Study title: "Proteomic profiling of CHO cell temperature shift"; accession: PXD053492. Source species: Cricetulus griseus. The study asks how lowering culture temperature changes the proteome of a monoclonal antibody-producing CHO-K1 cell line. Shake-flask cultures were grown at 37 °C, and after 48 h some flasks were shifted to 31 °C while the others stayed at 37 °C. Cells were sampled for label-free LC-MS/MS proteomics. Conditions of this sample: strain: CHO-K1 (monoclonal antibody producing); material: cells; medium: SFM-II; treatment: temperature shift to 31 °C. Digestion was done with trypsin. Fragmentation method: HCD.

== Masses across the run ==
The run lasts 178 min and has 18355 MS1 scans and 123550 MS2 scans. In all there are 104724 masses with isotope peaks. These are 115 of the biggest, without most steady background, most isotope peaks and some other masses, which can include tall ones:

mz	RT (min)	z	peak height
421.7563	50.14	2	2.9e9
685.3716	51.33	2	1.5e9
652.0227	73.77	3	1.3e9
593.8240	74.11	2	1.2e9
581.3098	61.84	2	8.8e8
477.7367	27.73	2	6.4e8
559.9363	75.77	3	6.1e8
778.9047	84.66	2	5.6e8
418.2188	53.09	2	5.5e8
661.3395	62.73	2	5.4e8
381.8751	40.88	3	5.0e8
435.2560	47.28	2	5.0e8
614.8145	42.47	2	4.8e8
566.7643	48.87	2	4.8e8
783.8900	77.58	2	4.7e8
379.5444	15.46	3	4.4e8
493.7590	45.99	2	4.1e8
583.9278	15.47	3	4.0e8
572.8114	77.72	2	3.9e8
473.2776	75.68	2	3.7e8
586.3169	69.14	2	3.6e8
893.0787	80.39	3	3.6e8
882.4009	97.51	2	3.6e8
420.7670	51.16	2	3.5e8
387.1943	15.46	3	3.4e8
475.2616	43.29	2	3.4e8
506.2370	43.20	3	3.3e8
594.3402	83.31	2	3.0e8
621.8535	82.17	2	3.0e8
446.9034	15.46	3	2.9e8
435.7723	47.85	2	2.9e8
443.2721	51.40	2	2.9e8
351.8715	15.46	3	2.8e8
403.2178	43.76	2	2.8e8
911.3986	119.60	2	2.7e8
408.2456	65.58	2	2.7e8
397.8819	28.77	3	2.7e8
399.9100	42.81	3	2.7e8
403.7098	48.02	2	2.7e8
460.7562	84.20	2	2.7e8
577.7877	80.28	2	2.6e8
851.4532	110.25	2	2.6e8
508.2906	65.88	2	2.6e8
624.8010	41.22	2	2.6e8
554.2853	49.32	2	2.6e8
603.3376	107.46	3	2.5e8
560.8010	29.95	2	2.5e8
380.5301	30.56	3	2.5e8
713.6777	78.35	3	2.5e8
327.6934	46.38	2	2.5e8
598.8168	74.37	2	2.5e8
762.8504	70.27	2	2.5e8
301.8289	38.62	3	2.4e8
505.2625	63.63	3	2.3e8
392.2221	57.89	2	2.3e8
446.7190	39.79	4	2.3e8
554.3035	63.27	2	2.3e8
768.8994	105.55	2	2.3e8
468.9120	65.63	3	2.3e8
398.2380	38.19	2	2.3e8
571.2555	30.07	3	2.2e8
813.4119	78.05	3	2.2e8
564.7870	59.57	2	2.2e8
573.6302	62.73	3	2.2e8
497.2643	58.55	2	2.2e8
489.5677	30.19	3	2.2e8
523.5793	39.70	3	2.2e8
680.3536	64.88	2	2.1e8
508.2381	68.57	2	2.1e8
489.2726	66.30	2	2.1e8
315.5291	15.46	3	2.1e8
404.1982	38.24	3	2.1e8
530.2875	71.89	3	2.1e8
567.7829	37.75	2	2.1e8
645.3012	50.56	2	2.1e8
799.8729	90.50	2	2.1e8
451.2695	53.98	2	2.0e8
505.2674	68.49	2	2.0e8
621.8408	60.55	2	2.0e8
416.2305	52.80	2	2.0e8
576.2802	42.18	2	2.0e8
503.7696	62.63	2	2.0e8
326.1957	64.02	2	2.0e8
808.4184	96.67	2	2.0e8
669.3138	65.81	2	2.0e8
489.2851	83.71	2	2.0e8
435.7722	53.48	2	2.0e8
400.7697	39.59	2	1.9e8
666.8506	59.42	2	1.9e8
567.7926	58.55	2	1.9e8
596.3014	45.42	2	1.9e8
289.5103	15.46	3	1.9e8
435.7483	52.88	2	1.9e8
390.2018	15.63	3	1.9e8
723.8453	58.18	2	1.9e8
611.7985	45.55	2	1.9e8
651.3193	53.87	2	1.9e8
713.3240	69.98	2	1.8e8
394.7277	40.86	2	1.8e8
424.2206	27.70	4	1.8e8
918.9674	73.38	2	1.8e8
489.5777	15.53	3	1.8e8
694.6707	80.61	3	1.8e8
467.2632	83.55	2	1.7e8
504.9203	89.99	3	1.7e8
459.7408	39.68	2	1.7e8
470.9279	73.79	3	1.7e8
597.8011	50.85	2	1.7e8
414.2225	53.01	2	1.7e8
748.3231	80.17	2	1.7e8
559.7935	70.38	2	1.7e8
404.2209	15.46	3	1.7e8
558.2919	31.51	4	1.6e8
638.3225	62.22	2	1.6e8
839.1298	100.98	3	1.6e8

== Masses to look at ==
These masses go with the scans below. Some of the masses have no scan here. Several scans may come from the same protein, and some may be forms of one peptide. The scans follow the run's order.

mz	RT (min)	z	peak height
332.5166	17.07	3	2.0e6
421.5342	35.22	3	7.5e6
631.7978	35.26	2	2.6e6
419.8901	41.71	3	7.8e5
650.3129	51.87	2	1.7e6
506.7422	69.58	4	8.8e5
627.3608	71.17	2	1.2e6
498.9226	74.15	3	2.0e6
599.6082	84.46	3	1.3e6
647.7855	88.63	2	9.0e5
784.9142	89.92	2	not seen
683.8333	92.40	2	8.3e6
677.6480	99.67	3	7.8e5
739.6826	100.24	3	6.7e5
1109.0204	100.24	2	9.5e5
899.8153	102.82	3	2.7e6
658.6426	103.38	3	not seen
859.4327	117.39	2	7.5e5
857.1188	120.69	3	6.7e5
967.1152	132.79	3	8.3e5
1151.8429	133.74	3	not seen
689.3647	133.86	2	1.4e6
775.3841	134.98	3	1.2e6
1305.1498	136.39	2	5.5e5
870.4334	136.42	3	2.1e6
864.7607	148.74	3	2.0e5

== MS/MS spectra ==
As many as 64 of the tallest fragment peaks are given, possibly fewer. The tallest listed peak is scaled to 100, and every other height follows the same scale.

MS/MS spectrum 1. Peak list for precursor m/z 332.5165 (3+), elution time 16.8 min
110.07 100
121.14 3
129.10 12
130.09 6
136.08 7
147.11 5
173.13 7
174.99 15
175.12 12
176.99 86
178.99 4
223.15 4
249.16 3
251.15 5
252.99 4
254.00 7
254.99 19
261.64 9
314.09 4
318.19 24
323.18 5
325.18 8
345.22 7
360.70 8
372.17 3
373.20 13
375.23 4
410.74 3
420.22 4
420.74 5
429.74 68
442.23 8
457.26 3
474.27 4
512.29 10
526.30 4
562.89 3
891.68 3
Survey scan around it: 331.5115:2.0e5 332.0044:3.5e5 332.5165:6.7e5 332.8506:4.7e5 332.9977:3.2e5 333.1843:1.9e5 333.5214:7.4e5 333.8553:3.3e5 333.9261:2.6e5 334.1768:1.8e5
Peak identities:
* 175.12 = y1 +R
* 345.22 = y3 +GL
* 474.27 = y4 +E
* 373.20 = y6++ +RD
* 429.74 = y7++ +L
* 251.15 = b2 +HL
* 261.64 = b4++ +RD
* 420.74 = y7-H2O++
* 223.15 = a2
* 110.07 = H immonium
Best match: HLRDEGLR, 99%
From: Vesicle-associated membrane protein-associated protein A (Vapa, A0A9J7FD42)

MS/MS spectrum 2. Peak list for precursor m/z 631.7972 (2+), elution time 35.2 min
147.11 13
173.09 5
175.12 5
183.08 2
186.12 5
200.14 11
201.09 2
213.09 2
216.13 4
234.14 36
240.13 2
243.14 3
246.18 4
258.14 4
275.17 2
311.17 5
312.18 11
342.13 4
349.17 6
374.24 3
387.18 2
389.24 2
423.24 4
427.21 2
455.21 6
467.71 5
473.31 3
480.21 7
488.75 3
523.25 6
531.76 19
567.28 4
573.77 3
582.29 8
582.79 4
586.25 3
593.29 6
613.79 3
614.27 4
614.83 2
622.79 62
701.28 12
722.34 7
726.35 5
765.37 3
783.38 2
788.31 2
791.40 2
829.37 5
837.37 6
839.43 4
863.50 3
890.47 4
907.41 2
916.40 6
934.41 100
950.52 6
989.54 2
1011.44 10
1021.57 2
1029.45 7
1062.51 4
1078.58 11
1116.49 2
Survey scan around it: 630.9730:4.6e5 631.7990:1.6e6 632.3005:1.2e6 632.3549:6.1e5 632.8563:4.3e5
Peak identities:
* 147.11 = y1 +K
* 234.14 = y2 +S
* 349.17 = y3 +D
* 480.21 = y4 +M
* 593.29 = y5 +L
* 722.34 = y6 +E
* 837.37 = y7 +D
* 934.41 = y8 +P
* 467.71 = y8++
* 1062.51 = y9 +K
* 531.76 = y9++
* 567.28 = y10++ +A
* 201.09 = b2 +EA
* 783.38 = b7
* 1029.45 = b9 +MD
* 1116.49 = b10 +S
* 216.13 = y2-H2O
* 916.40 = y8-H2O
* 183.08 = b2-H2O
* 311.17 = b3-H2O
* 523.25 = b5-H2O
* 765.37 = b7-H2O
* 1011.44 = b9-H2O
* 173.09 = a2
* 622.79 = p-H2O++
* 200.14 = AK internal
* 213.09 = PD internal
* 342.13 = PDE internal
* 455.21 = PDEL internal
* 586.25 = PDELM internal
* 701.28 = PDELMD internal
Best match: EAKPDELMDSK, 99%
From: Vesicle-associated membrane protein-associated protein A (Vapa, A0A9J7FD42)
Another precursor seems to contribute: GKGASGSFVVVQK/2 at m/z 632.35, with b2 186.12, y2 275.17, y3 374.24, y4 473.31, b9 791.40, y8 863.50, b10 890.47, b11 989.54, y11 1078.58

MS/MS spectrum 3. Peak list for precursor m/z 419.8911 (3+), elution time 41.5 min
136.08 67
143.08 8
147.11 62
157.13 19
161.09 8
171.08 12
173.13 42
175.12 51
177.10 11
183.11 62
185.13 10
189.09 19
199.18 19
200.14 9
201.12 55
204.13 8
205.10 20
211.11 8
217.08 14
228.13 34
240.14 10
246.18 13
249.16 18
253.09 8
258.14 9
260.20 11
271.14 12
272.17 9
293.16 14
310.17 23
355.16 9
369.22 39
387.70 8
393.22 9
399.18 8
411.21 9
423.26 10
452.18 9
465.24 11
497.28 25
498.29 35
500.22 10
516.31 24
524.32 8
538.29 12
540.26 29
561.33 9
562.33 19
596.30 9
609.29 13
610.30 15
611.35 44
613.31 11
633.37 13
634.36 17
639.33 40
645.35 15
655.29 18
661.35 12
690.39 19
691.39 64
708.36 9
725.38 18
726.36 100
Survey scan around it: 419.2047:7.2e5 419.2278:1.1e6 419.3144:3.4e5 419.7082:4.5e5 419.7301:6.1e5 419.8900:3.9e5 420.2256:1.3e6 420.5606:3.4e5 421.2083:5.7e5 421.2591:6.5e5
Peak identities:
* 147.11 = y1 +K
* 246.18 = y2 +V
* 173.13 = y3++ +V
* 516.31 = y5 +GN
* 645.35 = y6 +E
* 500.22 = b4
* 613.31 = b5 +L
Best match: TFHNLEGNVVK, 90%
From: Endoplasmic reticulum metallopeptidase 1 (Ermp1, A0A9J7FKD5)

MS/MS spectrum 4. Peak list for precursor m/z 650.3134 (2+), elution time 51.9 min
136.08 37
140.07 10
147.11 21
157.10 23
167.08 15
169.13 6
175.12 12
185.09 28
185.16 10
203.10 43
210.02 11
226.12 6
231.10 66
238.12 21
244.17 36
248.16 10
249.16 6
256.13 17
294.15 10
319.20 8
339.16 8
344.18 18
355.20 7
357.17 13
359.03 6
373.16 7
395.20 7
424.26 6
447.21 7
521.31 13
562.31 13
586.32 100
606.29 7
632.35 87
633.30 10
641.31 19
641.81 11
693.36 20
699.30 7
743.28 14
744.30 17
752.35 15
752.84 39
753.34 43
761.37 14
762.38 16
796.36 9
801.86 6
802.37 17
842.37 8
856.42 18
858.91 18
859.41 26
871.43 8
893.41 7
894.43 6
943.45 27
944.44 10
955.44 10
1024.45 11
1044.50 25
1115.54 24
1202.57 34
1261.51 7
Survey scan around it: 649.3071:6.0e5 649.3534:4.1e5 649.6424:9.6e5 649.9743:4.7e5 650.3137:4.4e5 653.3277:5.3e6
Peak identities:
* 147.11 = y1 +K
* 248.16 = y2 +T
* 319.20 = y3 +A
* 562.31 = y6 +GSV
* 693.36 = y7 +M
* 856.42 = y8 +Y
* 943.45 = y9 +S
* 1044.50 = y10 +T
* 1115.54 = y11 +A
* 1202.57 = y12 +S
* 185.09 = b2 +PS
* 256.13 = b3 +A
* 357.17 = b4 +T
* 167.08 = b2-H2O
* 238.12 = b3-H2O
* 339.16 = b4-H2O
* 157.10 = a2
* 641.31 = p-H2O++
* 641.81 = p-NH3++
* 136.08 = Y immonium
Best match: PSATSYMGSVATK, 99%
From: Protein Wiz (Wiz, A0A9J7G5M5)

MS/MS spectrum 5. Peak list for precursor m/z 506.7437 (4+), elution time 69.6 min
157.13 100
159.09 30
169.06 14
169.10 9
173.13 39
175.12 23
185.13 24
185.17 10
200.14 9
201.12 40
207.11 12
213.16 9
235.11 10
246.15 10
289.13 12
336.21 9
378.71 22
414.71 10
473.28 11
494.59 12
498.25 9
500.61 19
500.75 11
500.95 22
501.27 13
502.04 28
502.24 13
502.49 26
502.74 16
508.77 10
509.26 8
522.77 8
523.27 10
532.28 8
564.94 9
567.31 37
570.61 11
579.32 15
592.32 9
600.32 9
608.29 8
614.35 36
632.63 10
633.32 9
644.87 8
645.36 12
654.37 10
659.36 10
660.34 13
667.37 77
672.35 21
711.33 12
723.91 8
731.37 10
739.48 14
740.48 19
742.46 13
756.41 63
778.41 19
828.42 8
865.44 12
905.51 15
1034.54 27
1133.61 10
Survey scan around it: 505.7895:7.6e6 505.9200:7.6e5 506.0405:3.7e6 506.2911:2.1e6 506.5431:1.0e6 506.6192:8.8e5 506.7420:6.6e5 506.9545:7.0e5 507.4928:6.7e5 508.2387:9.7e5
Peak identities:
* 175.12 = y1 +R
* 246.15 = y2 +A
* 473.28 = y4 +NL
* 659.36 = y5 +W
* 756.41 = y6 +P
* 378.71 = y6++
* 522.77 = y8++ +C(+57.02)K
* 579.32 = y9++ +I
* 672.35 = y10++ +W
* 570.61 = y13+++ +DNH
* 632.63 = y15+++ +GE
* 169.06 = b2-NH3
* 502.24 = p-H2O++++
* 502.49 = p-NH3++++
* 159.09 = W immonium
* 502.74 = p-NH3++++ M+1
* 523.27 = y8++ M+1
Best match: QGEDNHWIC(+57.02)KPWNLAR, 99%
From: Tubulin tyrosine ligase-like family, member 12 (Ttll12, G3HXU0)

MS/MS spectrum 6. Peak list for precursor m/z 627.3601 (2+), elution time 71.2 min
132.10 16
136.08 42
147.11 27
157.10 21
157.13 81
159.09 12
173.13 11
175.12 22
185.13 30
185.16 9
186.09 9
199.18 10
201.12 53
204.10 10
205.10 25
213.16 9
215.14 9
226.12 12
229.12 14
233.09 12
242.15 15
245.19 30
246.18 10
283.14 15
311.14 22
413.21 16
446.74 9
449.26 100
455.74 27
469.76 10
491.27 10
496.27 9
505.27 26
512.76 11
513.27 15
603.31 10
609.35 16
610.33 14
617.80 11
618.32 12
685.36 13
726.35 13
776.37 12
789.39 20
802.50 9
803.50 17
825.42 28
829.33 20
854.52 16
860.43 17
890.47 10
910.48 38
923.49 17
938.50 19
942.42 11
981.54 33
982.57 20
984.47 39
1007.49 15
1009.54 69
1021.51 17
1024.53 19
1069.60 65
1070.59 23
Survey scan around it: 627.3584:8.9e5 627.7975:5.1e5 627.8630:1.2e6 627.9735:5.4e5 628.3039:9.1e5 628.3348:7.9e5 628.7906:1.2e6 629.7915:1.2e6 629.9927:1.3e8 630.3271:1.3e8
Peak identities:
* 132.10 = y1 +L
* 245.19 = y2 +L
* 854.52 = y7
* 982.57 = y8 +Q
* 1069.60 = y9 +S
* 185.13 = b2 +AL
* 685.36 = b6
* 910.48 = b8 +PQ
* 455.74 = b8++
* 1009.54 = b9 +V
* 505.27 = b9++
* 446.74 = b8-H2O++
* 496.27 = b9-H2O++
* 157.13 = a2
* 981.54 = a9
Best match: ALSQERPQVLL, 99%
From: Tubulin tyrosine ligase-like family, member 12 (Ttll12, G3HXU0)

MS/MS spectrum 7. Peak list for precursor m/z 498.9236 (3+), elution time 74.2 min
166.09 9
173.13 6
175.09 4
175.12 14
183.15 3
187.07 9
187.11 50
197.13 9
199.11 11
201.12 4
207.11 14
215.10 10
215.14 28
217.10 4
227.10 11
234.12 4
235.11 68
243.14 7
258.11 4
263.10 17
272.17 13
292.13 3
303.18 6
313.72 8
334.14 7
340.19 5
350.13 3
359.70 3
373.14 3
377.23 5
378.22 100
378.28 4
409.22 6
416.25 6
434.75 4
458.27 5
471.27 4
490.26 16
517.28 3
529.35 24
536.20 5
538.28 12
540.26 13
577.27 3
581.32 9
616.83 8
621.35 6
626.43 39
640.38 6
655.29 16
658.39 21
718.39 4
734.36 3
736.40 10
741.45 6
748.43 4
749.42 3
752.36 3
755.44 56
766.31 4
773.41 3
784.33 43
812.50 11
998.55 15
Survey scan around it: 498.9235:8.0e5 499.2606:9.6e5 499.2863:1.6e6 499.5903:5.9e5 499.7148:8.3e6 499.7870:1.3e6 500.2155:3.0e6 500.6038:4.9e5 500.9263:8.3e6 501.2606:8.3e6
Peak identities:
* 626.43 = y5
* 313.72 = y5++
* 741.45 = y6 +D
* 812.50 = y7 +A
* 471.27 = y8++ +E
* 998.55 = y9 +G
* 581.32 = y10++ +Y
* 616.83 = y11++ +A
* 263.10 = b2 +DF
* 334.14 = b3 +A
* 235.11 = a2
* 258.11 = GEA internal
* 292.13 = AYG internal
* 350.13 = YGE internal
Best match: DFAYGEADPLIRK, 99%
From: Tubulin tyrosine ligase-like family, member 12 (Ttll12, G3HXU0)
Another precursor seems to contribute: ELPELLQR/2 at m/z 499.29, with y1 175.12, b2 243.14, y2 303.18, b3 340.19, y4 529.35, y5 658.39, y6 755.44

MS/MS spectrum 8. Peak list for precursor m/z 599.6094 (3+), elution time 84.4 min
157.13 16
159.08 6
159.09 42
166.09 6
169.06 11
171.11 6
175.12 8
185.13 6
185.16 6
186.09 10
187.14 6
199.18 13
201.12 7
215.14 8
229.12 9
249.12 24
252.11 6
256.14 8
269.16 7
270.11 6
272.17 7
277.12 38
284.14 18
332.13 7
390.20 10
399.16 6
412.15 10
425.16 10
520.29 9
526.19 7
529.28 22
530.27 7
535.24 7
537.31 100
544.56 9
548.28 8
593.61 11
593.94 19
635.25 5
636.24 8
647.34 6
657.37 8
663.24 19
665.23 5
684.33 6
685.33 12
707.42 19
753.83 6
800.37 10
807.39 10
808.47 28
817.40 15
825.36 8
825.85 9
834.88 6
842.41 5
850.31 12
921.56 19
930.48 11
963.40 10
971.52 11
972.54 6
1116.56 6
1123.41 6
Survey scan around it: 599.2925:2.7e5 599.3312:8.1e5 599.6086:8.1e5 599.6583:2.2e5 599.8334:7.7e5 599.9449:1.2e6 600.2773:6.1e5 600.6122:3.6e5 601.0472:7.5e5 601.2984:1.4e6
Peak identities:
* 529.28 = y4
* 657.37 = y5 +K
* 817.40 = y6 +C(+57.02)
* 930.48 = y7 +I
* 1116.56 = y8 +W
* 684.33 = y10++ +NH
* 834.88 = y13++ +GED
* 186.09 = b2 +QG
* 229.12 = y2-NH3
* 800.37 = y6-NH3
* 169.06 = b2-NH3
* 412.15 = b4-H2O
* 526.19 = b5-H2O
* 663.24 = b6-H2O
* 332.13 = b6-H2O++
* 850.31 = b7-NH3
* 425.16 = b7-H2O++
* 963.40 = b8-NH3
* 593.61 = p-H2O+++
* 593.94 = p-NH3+++
* 159.09 = W immonium
Best match: QGEDNHWIC(+57.02)KPWNL, 99%
From: Tubulin tyrosine ligase-like family, member 12 (Ttll12, G3HXU0)

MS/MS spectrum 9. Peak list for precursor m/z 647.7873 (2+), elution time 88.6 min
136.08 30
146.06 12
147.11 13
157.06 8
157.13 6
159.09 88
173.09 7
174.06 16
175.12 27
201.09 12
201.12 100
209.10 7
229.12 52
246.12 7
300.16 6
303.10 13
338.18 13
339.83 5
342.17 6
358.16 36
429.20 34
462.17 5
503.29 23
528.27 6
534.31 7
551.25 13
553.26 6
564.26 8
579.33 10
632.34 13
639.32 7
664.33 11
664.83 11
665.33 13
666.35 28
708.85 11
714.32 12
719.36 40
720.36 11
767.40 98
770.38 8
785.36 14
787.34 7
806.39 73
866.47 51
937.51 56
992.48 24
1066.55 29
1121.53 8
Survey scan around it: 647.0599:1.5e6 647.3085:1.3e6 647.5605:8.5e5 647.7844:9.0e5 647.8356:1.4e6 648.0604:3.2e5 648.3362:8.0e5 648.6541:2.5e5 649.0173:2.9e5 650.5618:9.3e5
Peak identities:
* 175.12 = y1 +R
* 503.29 = y5
* 632.34 = y6 +E
* 719.36 = y7 +S
* 806.39 = y8 +S
* 992.48 = y9 +W
* 1121.53 = y10 +E
* 174.06 = b1 +(+42.01)-M
* 303.10 = b2 +E
* 146.06 = a1
* 159.09 = W immonium
Best match: (+42.01)-MEWSSESAAVR, 99%
From: Endoplasmic reticulum metallopeptidase 1 (Ermp1, A0A9J7FKD5)
Another precursor seems to contribute: DLEAVTSQLYR/2 at m/z 647.83, with b2 229.12, y2 338.18, b3 358.16, b4 429.20, y4 579.33, y5 666.35, y6 767.40, y7 866.47, y8 937.51, y9 1066.55

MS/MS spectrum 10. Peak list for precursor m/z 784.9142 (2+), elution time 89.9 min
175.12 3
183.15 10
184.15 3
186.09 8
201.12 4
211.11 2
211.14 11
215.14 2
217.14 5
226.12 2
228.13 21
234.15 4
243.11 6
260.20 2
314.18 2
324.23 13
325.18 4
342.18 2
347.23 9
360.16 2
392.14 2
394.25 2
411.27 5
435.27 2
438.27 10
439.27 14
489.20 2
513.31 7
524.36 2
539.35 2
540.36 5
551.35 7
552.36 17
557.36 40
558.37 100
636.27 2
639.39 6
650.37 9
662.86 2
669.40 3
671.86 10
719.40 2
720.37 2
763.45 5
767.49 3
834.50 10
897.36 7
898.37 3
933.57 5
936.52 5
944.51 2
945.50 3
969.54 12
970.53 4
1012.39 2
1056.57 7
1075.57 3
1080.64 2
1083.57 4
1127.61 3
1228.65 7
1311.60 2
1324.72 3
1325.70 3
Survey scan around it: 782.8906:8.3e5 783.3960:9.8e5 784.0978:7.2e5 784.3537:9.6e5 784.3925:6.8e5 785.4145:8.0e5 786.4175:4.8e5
Peak identities:
* 175.12 = y1 +R
* 513.31 = y5
* 650.37 = y6 +H
* 763.45 = y7 +L
* 834.50 = y8 +A
* 933.57 = y9 +V
* 1080.64 = y10 +F
* 1324.72 = y12 +DE
* 662.86 = y12++
* 719.40 = y13++ +L
* 360.16 = b3 +MLD
* 489.20 = b4 +E
* 636.27 = b5 +F
* 439.27 = y4-NH3
* 217.14 = a2
Best match: MLDEFVALHGPALR, 99%
From: Tubulin tyrosine ligase-like family, member 12 (Ttll12, G3HXU0)

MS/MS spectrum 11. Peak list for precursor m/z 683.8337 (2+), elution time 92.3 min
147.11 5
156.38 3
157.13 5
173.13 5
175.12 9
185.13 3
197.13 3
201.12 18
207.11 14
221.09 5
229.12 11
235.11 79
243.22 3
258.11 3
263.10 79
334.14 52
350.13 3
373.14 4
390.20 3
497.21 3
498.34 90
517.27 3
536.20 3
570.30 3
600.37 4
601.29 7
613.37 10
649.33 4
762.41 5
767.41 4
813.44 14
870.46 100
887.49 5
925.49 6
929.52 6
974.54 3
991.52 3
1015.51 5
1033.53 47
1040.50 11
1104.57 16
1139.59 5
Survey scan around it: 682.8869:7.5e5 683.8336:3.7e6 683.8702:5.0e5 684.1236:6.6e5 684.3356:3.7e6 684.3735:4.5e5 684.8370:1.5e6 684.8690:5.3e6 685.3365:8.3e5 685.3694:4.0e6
Relative to scan 7, the neutral mass is about 128.10 Da lighter. The peaks in common include that scan's b2 and b3. Shifted by that mass, divided by the ion's charge: scan 7's y5 to 498.34 (y4 here), y6 to 613.37 (y5 here), y9 to 870.46 (y8 here), y10++ to 517.27 (y9++ here).
Peak identities:
* 175.12 = y1 +R
* 498.34 = y4 +PLI
* 613.37 = y5 +D
* 813.44 = y7 +EA
* 870.46 = y8 +G
* 1033.53 = y9 +Y
* 517.27 = y9++
* 1104.57 = y10 +A
* 263.10 = b2 +DF
* 334.14 = b3 +A
* 1015.51 = y9-H2O
* 235.11 = a2
* 221.09 = YG internal
* 258.11 = GEA internal
* 350.13 = YGE internal
Best match: DFAYGEADPLIR, 99%
From: Tubulin tyrosine ligase-like family, member 12 (Ttll12, G3HXU0)

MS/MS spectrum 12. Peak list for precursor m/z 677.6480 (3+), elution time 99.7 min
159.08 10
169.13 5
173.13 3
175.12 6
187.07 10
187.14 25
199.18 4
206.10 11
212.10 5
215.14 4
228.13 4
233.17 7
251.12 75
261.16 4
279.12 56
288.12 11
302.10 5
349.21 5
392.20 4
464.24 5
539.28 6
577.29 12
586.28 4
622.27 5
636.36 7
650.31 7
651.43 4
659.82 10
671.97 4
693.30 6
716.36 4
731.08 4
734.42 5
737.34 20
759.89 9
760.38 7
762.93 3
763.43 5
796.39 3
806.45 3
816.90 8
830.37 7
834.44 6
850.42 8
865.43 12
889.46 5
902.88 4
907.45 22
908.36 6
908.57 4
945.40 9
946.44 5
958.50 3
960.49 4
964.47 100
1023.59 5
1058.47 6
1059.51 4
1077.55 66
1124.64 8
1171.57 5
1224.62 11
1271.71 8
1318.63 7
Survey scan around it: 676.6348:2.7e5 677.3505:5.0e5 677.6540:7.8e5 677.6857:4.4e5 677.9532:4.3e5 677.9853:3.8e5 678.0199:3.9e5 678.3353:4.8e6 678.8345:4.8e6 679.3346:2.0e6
Peak identities:
* 175.12 = y1 +R
* 622.27 = y4 +WTC(+57.02)
* 693.30 = y5 +A
* 830.37 = y6 +H
* 945.40 = y7 +D
* 1058.47 = y8 +I
* 1171.57 = y9 +L
* 586.28 = y9++
* 1318.63 = y10 +F
* 659.82 = y10++
* 716.36 = y11++ +I
* 816.90 = y13++ +NS
* 865.43 = y14++ +P
* 187.07 = b2 +AD
* 302.10 = b3 +D
* 577.29 = y9-H2O++
* 159.08 = a2
* 671.97 = p-NH3+++
Best match: ADDPNSIFLIDHAWTC(+57.02)R, 99%
From: Tubulin tyrosine ligase-like family, member 12 (Ttll12, G3HXU0)
Another precursor seems to contribute: MFIGGLSWDTTK/2 at m/z 678.33, with b2 279.12, y3 349.21, b3 392.20, y5 650.31, y6 737.34, y7 850.42, y8 907.45, y9 964.47, y10 1077.55, y11 1224.62

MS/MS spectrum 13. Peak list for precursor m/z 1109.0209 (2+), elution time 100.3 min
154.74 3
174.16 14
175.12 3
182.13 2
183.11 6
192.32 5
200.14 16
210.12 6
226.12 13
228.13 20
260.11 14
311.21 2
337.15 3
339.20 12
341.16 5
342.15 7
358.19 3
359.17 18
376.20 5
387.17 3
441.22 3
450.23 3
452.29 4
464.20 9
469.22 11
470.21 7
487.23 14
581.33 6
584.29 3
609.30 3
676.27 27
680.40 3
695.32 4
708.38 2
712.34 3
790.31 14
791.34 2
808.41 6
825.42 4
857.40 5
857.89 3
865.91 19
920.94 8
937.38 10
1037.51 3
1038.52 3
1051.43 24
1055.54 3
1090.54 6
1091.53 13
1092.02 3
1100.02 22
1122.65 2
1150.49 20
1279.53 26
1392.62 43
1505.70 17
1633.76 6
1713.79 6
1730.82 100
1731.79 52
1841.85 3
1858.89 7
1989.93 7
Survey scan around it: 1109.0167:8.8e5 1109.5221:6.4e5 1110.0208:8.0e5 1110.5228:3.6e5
Peak identities:
* 175.12 = y1 +R
* 464.20 = y3 +C(+57.02)E
* 676.27 = y5 +PD
* 790.31 = y6 +N
* 937.38 = y7 +F
* 1051.43 = y8 +N
* 1150.49 = y9 +V
* 1279.53 = y10 +E
* 1392.62 = y11 +L
* 1505.70 = y12 +I
* 1633.76 = y13 +Q
* 1730.82 = y14 +P
* 865.91 = y14++
* 1858.89 = y15 +Q
* 1989.93 = y16 +M
* 228.13 = b2 +QV
* 359.17 = b3 +M
* 487.23 = b4 +Q
* 584.29 = b5 +P
* 712.34 = b6 +Q
* 825.42 = b7 +I
* 1713.79 = y14-NH3
* 857.40 = y14-NH3++
* 1841.85 = y15-NH3
* 920.94 = y15-H2O++
* 210.12 = b2-H2O
* 341.16 = b3-H2O
* 342.15 = b3-NH3
* 469.22 = b4-H2O
* 470.21 = b4-NH3
* 695.32 = b6-NH3
* 808.41 = b7-NH3
* 200.14 = a2
* 1100.02 = p-H2O++
* 226.12 = QP internal
* 260.11 = MQ internal
* 339.20 = PQI internal
* 452.29 = PQIL internal
* 581.33 = PQILE internal
* 680.40 = PQILEV internal
Best match: QVMQPQILEVNFNPDC(+57.02)ER, 99%
From: Tubulin tyrosine ligase-like family, member 12 (Ttll12, G3HXU0)

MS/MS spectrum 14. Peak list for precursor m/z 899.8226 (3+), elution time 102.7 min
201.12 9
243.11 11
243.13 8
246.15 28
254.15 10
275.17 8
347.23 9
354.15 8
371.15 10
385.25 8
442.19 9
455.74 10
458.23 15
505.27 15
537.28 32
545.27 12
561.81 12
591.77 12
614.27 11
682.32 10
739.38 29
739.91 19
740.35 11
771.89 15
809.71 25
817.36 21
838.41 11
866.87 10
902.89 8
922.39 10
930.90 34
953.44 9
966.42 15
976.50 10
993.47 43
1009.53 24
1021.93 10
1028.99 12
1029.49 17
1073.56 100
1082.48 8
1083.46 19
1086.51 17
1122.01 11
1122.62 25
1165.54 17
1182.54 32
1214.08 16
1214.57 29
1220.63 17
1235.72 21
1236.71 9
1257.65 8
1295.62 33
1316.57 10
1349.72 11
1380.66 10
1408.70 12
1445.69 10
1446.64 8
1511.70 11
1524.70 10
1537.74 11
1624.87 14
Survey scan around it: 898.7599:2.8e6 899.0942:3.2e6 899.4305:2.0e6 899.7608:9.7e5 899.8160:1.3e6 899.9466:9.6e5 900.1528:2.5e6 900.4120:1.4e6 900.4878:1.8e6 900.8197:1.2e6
Relative to scan 6, the neutral mass is about 1443.74 Da heavier. Recurring here: scan 6's b8++, b9 and b9++.
Peak identities:
* 347.23 = y3 +TVK
* 976.50 = y8
* 1073.56 = y9 +P
* 537.28 = y9++
* 1220.63 = y10 +F
* 455.74 = b8++
* 1009.53 = b9 +V
* 505.27 = b9++
* 1122.62 = b10 +L
* 561.81 = b10++
* 1235.72 = b11 +L
* 1624.87 = b14 +NQF
* 1445.69 = y12-NH3
* 254.15 = b3-H2O
Best match: ALSQERPQVLLNQFPC(+57.02)ENLLTVK, 90%
From: Tubulin tyrosine ligase-like family, member 12 (Ttll12, G3HXU0)
Another precursor seems to contribute: FLSEHPGGEEVLLEQAGADATESFEDVGHSPDAR/4 at m/z 899.91, with y2 246.15, y4 458.23, y5 545.27, y6 682.32, y8 838.41, y9 953.44, y10 1082.48, b11 1182.54, b12 1295.62, y12 1316.57, b13 1408.70, b14 1537.74

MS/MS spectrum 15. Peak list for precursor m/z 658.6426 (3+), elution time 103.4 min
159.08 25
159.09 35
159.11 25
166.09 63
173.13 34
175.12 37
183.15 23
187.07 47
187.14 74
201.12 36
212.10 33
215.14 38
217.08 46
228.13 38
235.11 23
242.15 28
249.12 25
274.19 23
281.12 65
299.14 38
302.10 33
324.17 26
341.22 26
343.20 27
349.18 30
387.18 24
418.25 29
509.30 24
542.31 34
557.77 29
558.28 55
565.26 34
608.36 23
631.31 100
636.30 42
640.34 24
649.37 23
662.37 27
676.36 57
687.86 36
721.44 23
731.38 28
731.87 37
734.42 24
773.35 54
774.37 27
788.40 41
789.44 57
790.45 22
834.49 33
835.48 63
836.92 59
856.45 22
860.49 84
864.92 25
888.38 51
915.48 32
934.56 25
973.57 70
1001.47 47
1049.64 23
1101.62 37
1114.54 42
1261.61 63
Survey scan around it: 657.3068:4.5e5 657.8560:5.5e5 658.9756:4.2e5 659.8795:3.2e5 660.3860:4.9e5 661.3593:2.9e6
Compared with scan 12, the neutral mass is about 57.02 Da lighter. The peaks in common include scan 12's b2, b3 and y1. Shifted by that mass: scan 12's y4 to 565.26, y5 to 636.30, y6 to 773.35, y7 to 888.38, y8 to 1001.47.
Peak identities:
* 175.12 = y1 +R
* 565.26 = y4 +WTC
* 636.30 = y5 +A
* 773.35 = y6 +H
* 387.18 = y6++
* 888.38 = y7 +D
* 1001.47 = y8 +I
* 1114.54 = y9 +L
* 557.77 = y9++
* 1261.61 = y10 +F
* 631.31 = y10++
* 687.86 = y11++ +I
* 731.38 = y12++ +S
* 788.40 = y13++ +N
* 836.92 = y14++ +P
* 558.28 = y14+++
* 187.07 = b2 +AD
* 302.10 = b3 +D
* 159.08 = a2
* 299.14 = PNS internal
* 159.09 = W immonium
Best match: ADDPNSIFLIDHAWTCR, 99%
From: Tubulin tyrosine ligase-like family, member 12 (Ttll12, G3HXU0)

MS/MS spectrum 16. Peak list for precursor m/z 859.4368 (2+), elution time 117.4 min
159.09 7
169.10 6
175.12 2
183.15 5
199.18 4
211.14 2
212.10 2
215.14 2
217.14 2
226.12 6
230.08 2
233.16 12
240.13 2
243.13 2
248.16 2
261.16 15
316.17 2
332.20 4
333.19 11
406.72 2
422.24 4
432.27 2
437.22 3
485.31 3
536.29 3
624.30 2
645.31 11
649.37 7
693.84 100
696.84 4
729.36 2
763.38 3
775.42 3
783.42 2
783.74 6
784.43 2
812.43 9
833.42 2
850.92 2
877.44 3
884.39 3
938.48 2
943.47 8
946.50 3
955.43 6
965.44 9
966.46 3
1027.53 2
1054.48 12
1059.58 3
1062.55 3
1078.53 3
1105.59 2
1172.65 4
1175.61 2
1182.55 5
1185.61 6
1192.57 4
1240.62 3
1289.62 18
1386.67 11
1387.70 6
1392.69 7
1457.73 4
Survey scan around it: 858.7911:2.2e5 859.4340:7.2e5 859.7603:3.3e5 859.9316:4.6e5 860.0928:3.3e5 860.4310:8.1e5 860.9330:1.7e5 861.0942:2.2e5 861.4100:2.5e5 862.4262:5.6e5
Peak identities:
* 333.19 = y2 +WK
* 432.27 = y3 +V
* 763.38 = y6 +MEA
* 965.44 = y8 +SD
* 1078.53 = y9 +I
* 1192.57 = y10 +N
* 1289.62 = y11 +P
* 645.31 = y11++
* 1386.67 = y12 +P
* 693.84 = y12++
* 1457.73 = y13 +A
* 729.36 = y13++
* 261.16 = b2 +IF
* 332.20 = b3 +A
* 316.17 = y2-NH3
* 233.16 = a2
* 850.92 = p-NH3++
* 169.10 = AP internal
* 212.10 = PN internal
* 624.30 = PPNISD internal
* 159.09 = W immonium
Best match: IFAPPNISDMEAVWK, 99%
From: Vesicle-associated membrane protein-associated protein A (Vapa, A0A9J7FD42)

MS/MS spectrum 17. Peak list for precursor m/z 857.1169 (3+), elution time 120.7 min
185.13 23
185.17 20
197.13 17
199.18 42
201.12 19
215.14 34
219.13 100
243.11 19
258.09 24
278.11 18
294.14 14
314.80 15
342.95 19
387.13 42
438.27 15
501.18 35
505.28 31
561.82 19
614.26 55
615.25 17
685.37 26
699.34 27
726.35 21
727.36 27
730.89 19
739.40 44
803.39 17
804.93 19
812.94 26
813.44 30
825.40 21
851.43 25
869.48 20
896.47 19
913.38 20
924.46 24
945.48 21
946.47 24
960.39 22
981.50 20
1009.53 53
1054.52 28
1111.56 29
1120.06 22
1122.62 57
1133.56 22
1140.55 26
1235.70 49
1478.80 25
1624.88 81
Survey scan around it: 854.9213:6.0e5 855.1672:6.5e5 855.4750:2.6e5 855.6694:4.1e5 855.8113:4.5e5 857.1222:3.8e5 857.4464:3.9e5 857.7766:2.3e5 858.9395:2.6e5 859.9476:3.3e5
Relative to scan 14, this peptide measures about 128.12 Da lighter. The peaks in common include that scan's b9, b9++, b10, b10++, b11 and b14.
Peak identities:
* 219.13 = y2 +TV
* 945.48 = y8
* 185.13 = b2 +AL
* 685.37 = b6
* 1009.53 = b9 +PQV
* 505.28 = b9++
* 1122.62 = b10 +L
* 561.82 = b10++
* 1235.70 = b11 +L
* 739.40 = b13++ +NQ
* 1624.88 = b14 +F
* 812.94 = b14++
* 201.12 = y2-H2O
* 730.89 = b13-NH3++
* 1054.52 = b18-NH3++
* 851.43 = p-NH3+++
* 197.13 = LT-H2O internal
* 215.14 = LT internal
* 243.11 = NQ internal
* 258.09 = PC(+57.02) internal
* 387.13 = PC(+57.02)E internal
* 438.27 = PQVL internal
* 501.18 = PC(+57.02)EN internal
* 614.26 = PC(+57.02)ENL internal
* 813.44 = b14++ M+1
Best match: ALSQERPQVLLNQFPC(+57.02)ENLLTV, 90%
From: Tubulin tyrosine ligase-like family, member 12 (Ttll12, G3HXU0)

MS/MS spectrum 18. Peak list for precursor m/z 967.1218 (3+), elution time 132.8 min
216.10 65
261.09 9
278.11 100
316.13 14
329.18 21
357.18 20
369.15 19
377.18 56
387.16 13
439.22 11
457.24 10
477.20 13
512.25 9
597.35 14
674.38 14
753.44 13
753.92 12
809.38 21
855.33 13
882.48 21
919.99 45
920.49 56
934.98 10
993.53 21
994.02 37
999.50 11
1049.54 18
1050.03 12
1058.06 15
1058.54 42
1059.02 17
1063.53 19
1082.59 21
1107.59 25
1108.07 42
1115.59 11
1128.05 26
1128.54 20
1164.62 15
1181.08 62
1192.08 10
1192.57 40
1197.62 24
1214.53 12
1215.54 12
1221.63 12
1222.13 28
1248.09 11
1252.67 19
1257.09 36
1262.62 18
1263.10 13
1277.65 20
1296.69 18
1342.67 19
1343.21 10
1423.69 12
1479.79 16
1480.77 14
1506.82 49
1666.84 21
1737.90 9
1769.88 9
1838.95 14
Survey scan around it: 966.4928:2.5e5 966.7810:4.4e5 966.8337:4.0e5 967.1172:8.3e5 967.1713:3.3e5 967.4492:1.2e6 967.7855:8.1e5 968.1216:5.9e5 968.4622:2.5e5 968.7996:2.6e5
Peak identities:
* 439.22 = y3 +YEK
* 809.38 = y6 +PSW
* 1214.53 = y9 +EEF
* 1063.53 = y17++
* 1128.05 = y18++ +E
* 1192.57 = y19++ +E
* 1257.09 = y20++ +E
* 387.16 = b3 +EAW
* 1248.09 = y20-H2O++
* 369.15 = b3-H2O
* 1215.54 = y9 M+1
Best match: EAWEEEQ(+0.98)EVAELLKEEFPSWYEK, 45% or EAWEEEQEVAELLKEEFPSWYEK with an M+1 precursor, 15% or something else, 40%
A deamidated peptide is hard to tell from a heavier isotope of the unmodified one.
From: Tyrosine-protein kinase BAZ1B (Baz1b, A0A8C2QBZ6), if the peptide is right

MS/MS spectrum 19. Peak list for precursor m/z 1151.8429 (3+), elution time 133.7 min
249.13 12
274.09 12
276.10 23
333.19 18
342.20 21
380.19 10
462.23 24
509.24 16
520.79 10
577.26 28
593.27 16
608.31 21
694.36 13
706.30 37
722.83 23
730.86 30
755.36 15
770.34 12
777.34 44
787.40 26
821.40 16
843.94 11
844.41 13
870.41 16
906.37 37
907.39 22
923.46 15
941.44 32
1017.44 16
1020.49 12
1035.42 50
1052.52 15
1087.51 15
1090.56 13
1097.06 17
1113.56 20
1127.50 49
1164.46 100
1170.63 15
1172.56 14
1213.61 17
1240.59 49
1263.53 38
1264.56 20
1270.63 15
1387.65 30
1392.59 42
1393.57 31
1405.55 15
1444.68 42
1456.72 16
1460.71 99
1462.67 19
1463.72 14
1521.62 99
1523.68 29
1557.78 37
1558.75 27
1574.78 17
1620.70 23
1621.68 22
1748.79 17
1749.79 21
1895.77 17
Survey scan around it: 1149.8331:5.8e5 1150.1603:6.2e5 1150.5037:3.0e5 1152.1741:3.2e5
Peak identities:
* 333.19 = y3 +ASR
* 462.23 = y4 +E
* 577.26 = y5 +D
* 706.30 = y6 +E
* 777.34 = y7 +A
* 906.37 = y8 +E
* 1035.42 = y9 +E
* 1164.46 = y10 +E
* 1263.53 = y11 +V
* 1392.59 = y12 +E
* 1521.62 = y13 +E
* 1620.70 = y14 +V
* 1895.77 = y16 +M(+15.99)Q
* 380.19 = b3 +LEH
* 509.24 = b4 +E
* 608.31 = b5 +V
* 755.36 = b6 +F
* 870.41 = b7 +D
* 941.44 = b8 +A
* 1127.50 = b10 +GE
* 1240.59 = b11 +L
* 1387.65 = b12 +F
* 1444.68 = b13 +G
* 722.83 = b13++
* 1557.78 = b14 +I
* 276.10 = M(+15.99)Q internal
Best match: LEHEVFDAGELFGIM(+15.99)QVEEVEEEAEDEASR with an M+1 precursor, 95%
From: Tubulin tyrosine ligase-like family, member 12 (Ttll12, G3HXU0)

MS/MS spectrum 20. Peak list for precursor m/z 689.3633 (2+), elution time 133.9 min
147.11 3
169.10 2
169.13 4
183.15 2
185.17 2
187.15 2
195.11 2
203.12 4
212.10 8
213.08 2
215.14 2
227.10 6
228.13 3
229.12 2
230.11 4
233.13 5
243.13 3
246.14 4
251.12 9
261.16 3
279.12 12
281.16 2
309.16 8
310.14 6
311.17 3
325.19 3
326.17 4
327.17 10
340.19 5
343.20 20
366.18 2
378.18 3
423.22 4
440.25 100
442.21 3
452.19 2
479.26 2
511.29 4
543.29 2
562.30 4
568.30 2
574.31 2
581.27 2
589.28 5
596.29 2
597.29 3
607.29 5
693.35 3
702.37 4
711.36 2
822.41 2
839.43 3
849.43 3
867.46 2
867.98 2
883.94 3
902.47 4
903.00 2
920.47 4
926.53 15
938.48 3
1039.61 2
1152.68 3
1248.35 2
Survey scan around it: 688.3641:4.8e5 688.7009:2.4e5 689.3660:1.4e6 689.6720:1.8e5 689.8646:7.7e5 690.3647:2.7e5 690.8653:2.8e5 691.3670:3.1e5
Peak identities:
* 246.14 = y2 +NI
* 343.20 = y3 +P
* 440.25 = y4 +P
* 511.29 = y5 +A
* 279.12 = b2 +FM
* 378.18 = b3 +V
* 607.29 = b5 +QT
* 938.48 = b8 +IFA
* 228.13 = y2-H2O
* 229.12 = y2-NH3
* 325.19 = y3-H2O
* 326.17 = y3-NH3
* 423.22 = y4-NH3
* 589.28 = b5-H2O
* 702.37 = b6-H2O
* 849.43 = b7-H2O
* 920.47 = b8-H2O
* 251.12 = a2
* 169.10 = AP internal
* 187.15 = TI-CO internal
* 195.11 = PP internal
* 212.10 = PN internal
* 215.14 = TI internal
* 230.11 = QT internal
* 261.16 = IF internal
* 309.16 = PPN internal
Best match: FMVQTIFAPPNI, 99%
From: Vesicle-associated membrane protein-associated protein A (Vapa, A0A9J7FD42)

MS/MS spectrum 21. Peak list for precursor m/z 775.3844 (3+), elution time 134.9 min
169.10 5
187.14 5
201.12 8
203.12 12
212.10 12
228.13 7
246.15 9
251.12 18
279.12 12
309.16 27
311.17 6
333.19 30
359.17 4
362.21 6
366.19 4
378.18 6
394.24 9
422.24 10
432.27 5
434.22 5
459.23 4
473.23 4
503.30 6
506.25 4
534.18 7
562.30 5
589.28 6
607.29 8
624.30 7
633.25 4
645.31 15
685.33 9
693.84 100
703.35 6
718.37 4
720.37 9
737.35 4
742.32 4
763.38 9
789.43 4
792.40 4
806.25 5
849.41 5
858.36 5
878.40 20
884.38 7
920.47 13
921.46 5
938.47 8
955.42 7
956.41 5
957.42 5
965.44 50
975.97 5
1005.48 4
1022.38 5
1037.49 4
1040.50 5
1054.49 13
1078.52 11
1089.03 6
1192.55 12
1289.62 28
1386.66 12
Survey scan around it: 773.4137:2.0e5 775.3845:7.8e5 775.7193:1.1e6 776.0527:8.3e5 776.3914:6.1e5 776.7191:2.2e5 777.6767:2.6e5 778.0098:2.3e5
Compared with scan 16, this peptide measures about 606.27 Da heavier. The peaks in common include that scan's y6, y8, y9, y10, y11, y11++, y12 and y12++. Moved by the same mass: that scan's b3 to 938.47 (b8 here).
Peak identities:
* 333.19 = y2 +WK
* 432.27 = y3 +V
* 503.30 = y4 +A
* 763.38 = y6 +ME
* 878.40 = y7 +D
* 965.44 = y8 +S
* 1078.52 = y9 +I
* 1192.55 = y10 +N
* 1289.62 = y11 +P
* 645.31 = y11++
* 1386.66 = y12 +P
* 693.84 = y12++
* 1089.03 = y19++
* 279.12 = b2 +FM
* 378.18 = b3 +V
* 506.25 = b4 +Q
* 607.29 = b5 +T
* 720.37 = b6 +I
* 938.47 = b8 +FA
* 685.33 = y12-NH3++
* 589.28 = b5-H2O
* 703.35 = b6-NH3
* 920.47 = b8-H2O
* 921.46 = b8-NH3
* 251.12 = a2
* 169.10 = AP internal
* 201.12 = IS internal
* 212.10 = PN internal
* 228.13 = VQ internal
* 309.16 = PPN internal
* 362.21 = TIF internal
* 422.24 = PPNI internal
* 624.30 = PPNISD internal
Best match: FMVQTIFAPPNISDMEAVWK, 99%
From: Vesicle-associated membrane protein-associated protein A (Vapa, A0A9J7FD42)

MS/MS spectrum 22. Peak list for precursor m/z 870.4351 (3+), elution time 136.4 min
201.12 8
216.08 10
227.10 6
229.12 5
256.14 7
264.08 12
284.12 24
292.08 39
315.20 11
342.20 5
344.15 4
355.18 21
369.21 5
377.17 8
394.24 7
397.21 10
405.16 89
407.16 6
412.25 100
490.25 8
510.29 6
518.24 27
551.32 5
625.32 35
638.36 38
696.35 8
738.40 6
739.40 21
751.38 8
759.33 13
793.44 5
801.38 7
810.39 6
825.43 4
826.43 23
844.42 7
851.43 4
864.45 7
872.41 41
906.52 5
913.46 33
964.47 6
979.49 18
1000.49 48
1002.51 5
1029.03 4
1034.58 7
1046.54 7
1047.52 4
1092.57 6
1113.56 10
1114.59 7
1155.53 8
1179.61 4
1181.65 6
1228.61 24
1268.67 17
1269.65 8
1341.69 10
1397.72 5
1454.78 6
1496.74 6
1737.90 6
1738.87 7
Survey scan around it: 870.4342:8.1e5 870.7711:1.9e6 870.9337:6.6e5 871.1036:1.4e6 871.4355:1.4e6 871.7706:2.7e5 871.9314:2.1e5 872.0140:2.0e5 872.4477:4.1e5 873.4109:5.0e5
Peak identities:
* 315.20 = y3 +PAK
* 412.25 = y4 +P
* 638.36 = y6 +PE
* 739.40 = y7 +T
* 826.43 = y8 +S
* 913.46 = y9 +S
* 1000.49 = y10 +S
* 1228.61 = y12 +DL
* 1341.69 = y13 +L
* 1454.78 = y14 +L
* 1737.90 = y17 +PAD
* 1046.54 = y20++ +PWA
* 292.08 = b2 +C(+57.02)M
* 405.16 = b3 +L
* 518.24 = b4 +L
* 801.38 = b6 +PW
* 872.41 = b7 +A
* 1155.53 = b10 +PAD
* 201.12 = y2-NH3
* 394.24 = y4-H2O
* 264.08 = a2
* 377.17 = a3
* 490.25 = a4
* 844.42 = a7
* 227.10 = PE internal
* 229.12 = DL internal
* 284.12 = PAD internal
* 342.20 = DLL internal
* 355.18 = PWA internal
* 397.21 = PADL internal
* 510.29 = PADLL internal
* 625.32 = PADLLD internal
Best match: C(+57.02)MLLPWAPADLLDLSSSTPEPPAK, 99%
From: Tubulin tyrosine ligase-like family, member 12 (Ttll12, G3HXU0)

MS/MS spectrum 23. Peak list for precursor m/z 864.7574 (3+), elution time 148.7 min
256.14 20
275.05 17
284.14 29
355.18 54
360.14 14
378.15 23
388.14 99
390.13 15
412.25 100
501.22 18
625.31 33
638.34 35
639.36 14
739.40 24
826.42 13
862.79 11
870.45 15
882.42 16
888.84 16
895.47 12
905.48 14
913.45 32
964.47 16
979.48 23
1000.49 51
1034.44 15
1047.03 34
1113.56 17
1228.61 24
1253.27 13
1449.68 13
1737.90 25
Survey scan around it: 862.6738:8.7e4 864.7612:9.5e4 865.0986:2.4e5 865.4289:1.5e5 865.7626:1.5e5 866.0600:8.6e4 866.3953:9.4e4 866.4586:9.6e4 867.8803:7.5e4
Compared with scan 22, this peptide measures about 17.03 Da lighter. Recurring here: scan 22's y4, y6, y7, y8, y9, y10, y12 and y17. Shifted by that mass: scan 22's b2 to 275.05, b3 to 388.14, b4 to 501.22.
Peak identities:
* 412.25 = y4
* 638.34 = y6 +PE
* 739.40 = y7 +T
* 826.42 = y8 +S
* 913.45 = y9 +S
* 1000.49 = y10 +S
* 1113.56 = y11 +L
* 1228.61 = y12 +D
* 1737.90 = y17
* 275.05 = b2 +C(+39.99)M
* 388.14 = b3 +L
* 501.22 = b4 +L
* 895.47 = y9-H2O
* 360.14 = a3
* 256.14 = PW-CO internal
* 284.14 = PW internal
* 355.18 = PWA internal
* 625.31 = PADLLD internal
Best match: C(+39.99)MLLPWAPADLLDLSSSTPEPPAK, 75% or something else, 25%
From: Tubulin tyrosine ligase-like family, member 12 (Ttll12, G3HXU0), if the peptide is right

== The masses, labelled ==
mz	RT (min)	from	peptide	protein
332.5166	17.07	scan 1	HLRDEGLR	Vapa
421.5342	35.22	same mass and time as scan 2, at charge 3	EAKPDELMDSK	Vapa
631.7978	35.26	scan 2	EAKPDELMDSK	Vapa
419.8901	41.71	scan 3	TFHNLEGNVVK	Ermp1
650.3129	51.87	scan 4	PSATSYMGSVATK	Wiz
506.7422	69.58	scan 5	QGEDNHWIC(+57.02)KPWNLAR	Ttll12
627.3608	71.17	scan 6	ALSQERPQVLL	Ttll12
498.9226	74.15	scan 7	DFAYGEADPLIRK	Ttll12
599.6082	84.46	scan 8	QGEDNHWIC(+57.02)KPWNL	Ttll12
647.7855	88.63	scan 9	(+42.01)-MEWSSESAAVR	Ermp1
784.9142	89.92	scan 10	MLDEFVALHGPALR	Ttll12
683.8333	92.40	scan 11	DFAYGEADPLIR	Ttll12
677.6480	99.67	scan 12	ADDPNSIFLIDHAWTC(+57.02)R	Ttll12
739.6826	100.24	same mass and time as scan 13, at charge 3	QVMQPQILEVNFNPDC(+57.02)ER	Ttll12
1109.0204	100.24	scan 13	QVMQPQILEVNFNPDC(+57.02)ER	Ttll12
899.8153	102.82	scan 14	ALSQERPQVLLNQFPC(+57.02)ENLLTVK	Ttll12
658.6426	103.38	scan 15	ADDPNSIFLIDHAWTCR	Ttll12
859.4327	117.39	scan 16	IFAPPNISDMEAVWK	Vapa
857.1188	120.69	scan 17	ALSQERPQVLLNQFPC(+57.02)ENLLTV	Ttll12
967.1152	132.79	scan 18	EAWEEEQ(+0.98)EVAELLKEEFPSWYEK (only a guess)	Baz1b, if the peptide is right
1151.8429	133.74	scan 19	LEHEVFDAGELFGIM(+15.99)QVEEVEEEAEDEASR with an M+1 precursor	Ttll12
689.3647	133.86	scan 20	FMVQTIFAPPNI	Vapa
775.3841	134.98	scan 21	FMVQTIFAPPNISDMEAVWK	Vapa
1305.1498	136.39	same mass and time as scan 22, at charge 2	C(+57.02)MLLPWAPADLLDLSSSTPEPPAK	Ttll12
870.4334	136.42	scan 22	C(+57.02)MLLPWAPADLLDLSSSTPEPPAK	Ttll12
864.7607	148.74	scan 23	C(+39.99)MLLPWAPADLLDLSSSTPEPPAK (uncertain)	Ttll12, if the peptide is right

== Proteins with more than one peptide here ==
- Scans 1, 2, 16, 20 and 21: 5 peptides of Vesicle-associated membrane protein-associated protein A (Vapa, A0A9J7FD42). These scans cover residues 95-125 and 236-243 of its 290 residues.
- Scans 3 and 9: 2 peptides of Endoplasmic reticulum metallopeptidase 1 (Ermp1, A0A9J7FKD5). These scans cover residues 1-11 and 689-699 of its 899 residues.
- Scans 5, 6, 7, 8, 10, 11, 12, 13, 14, 15, 17, 19 and 22: 12 peptides of Tubulin tyrosine ligase-like family, member 12 (Ttll12, G3HXU0). These scans cover residues 37-50, 66-95, 122-138, 252-288, 357-379, 421-436 and 608-625 of its 655 residues. Scan 23 may belong here too.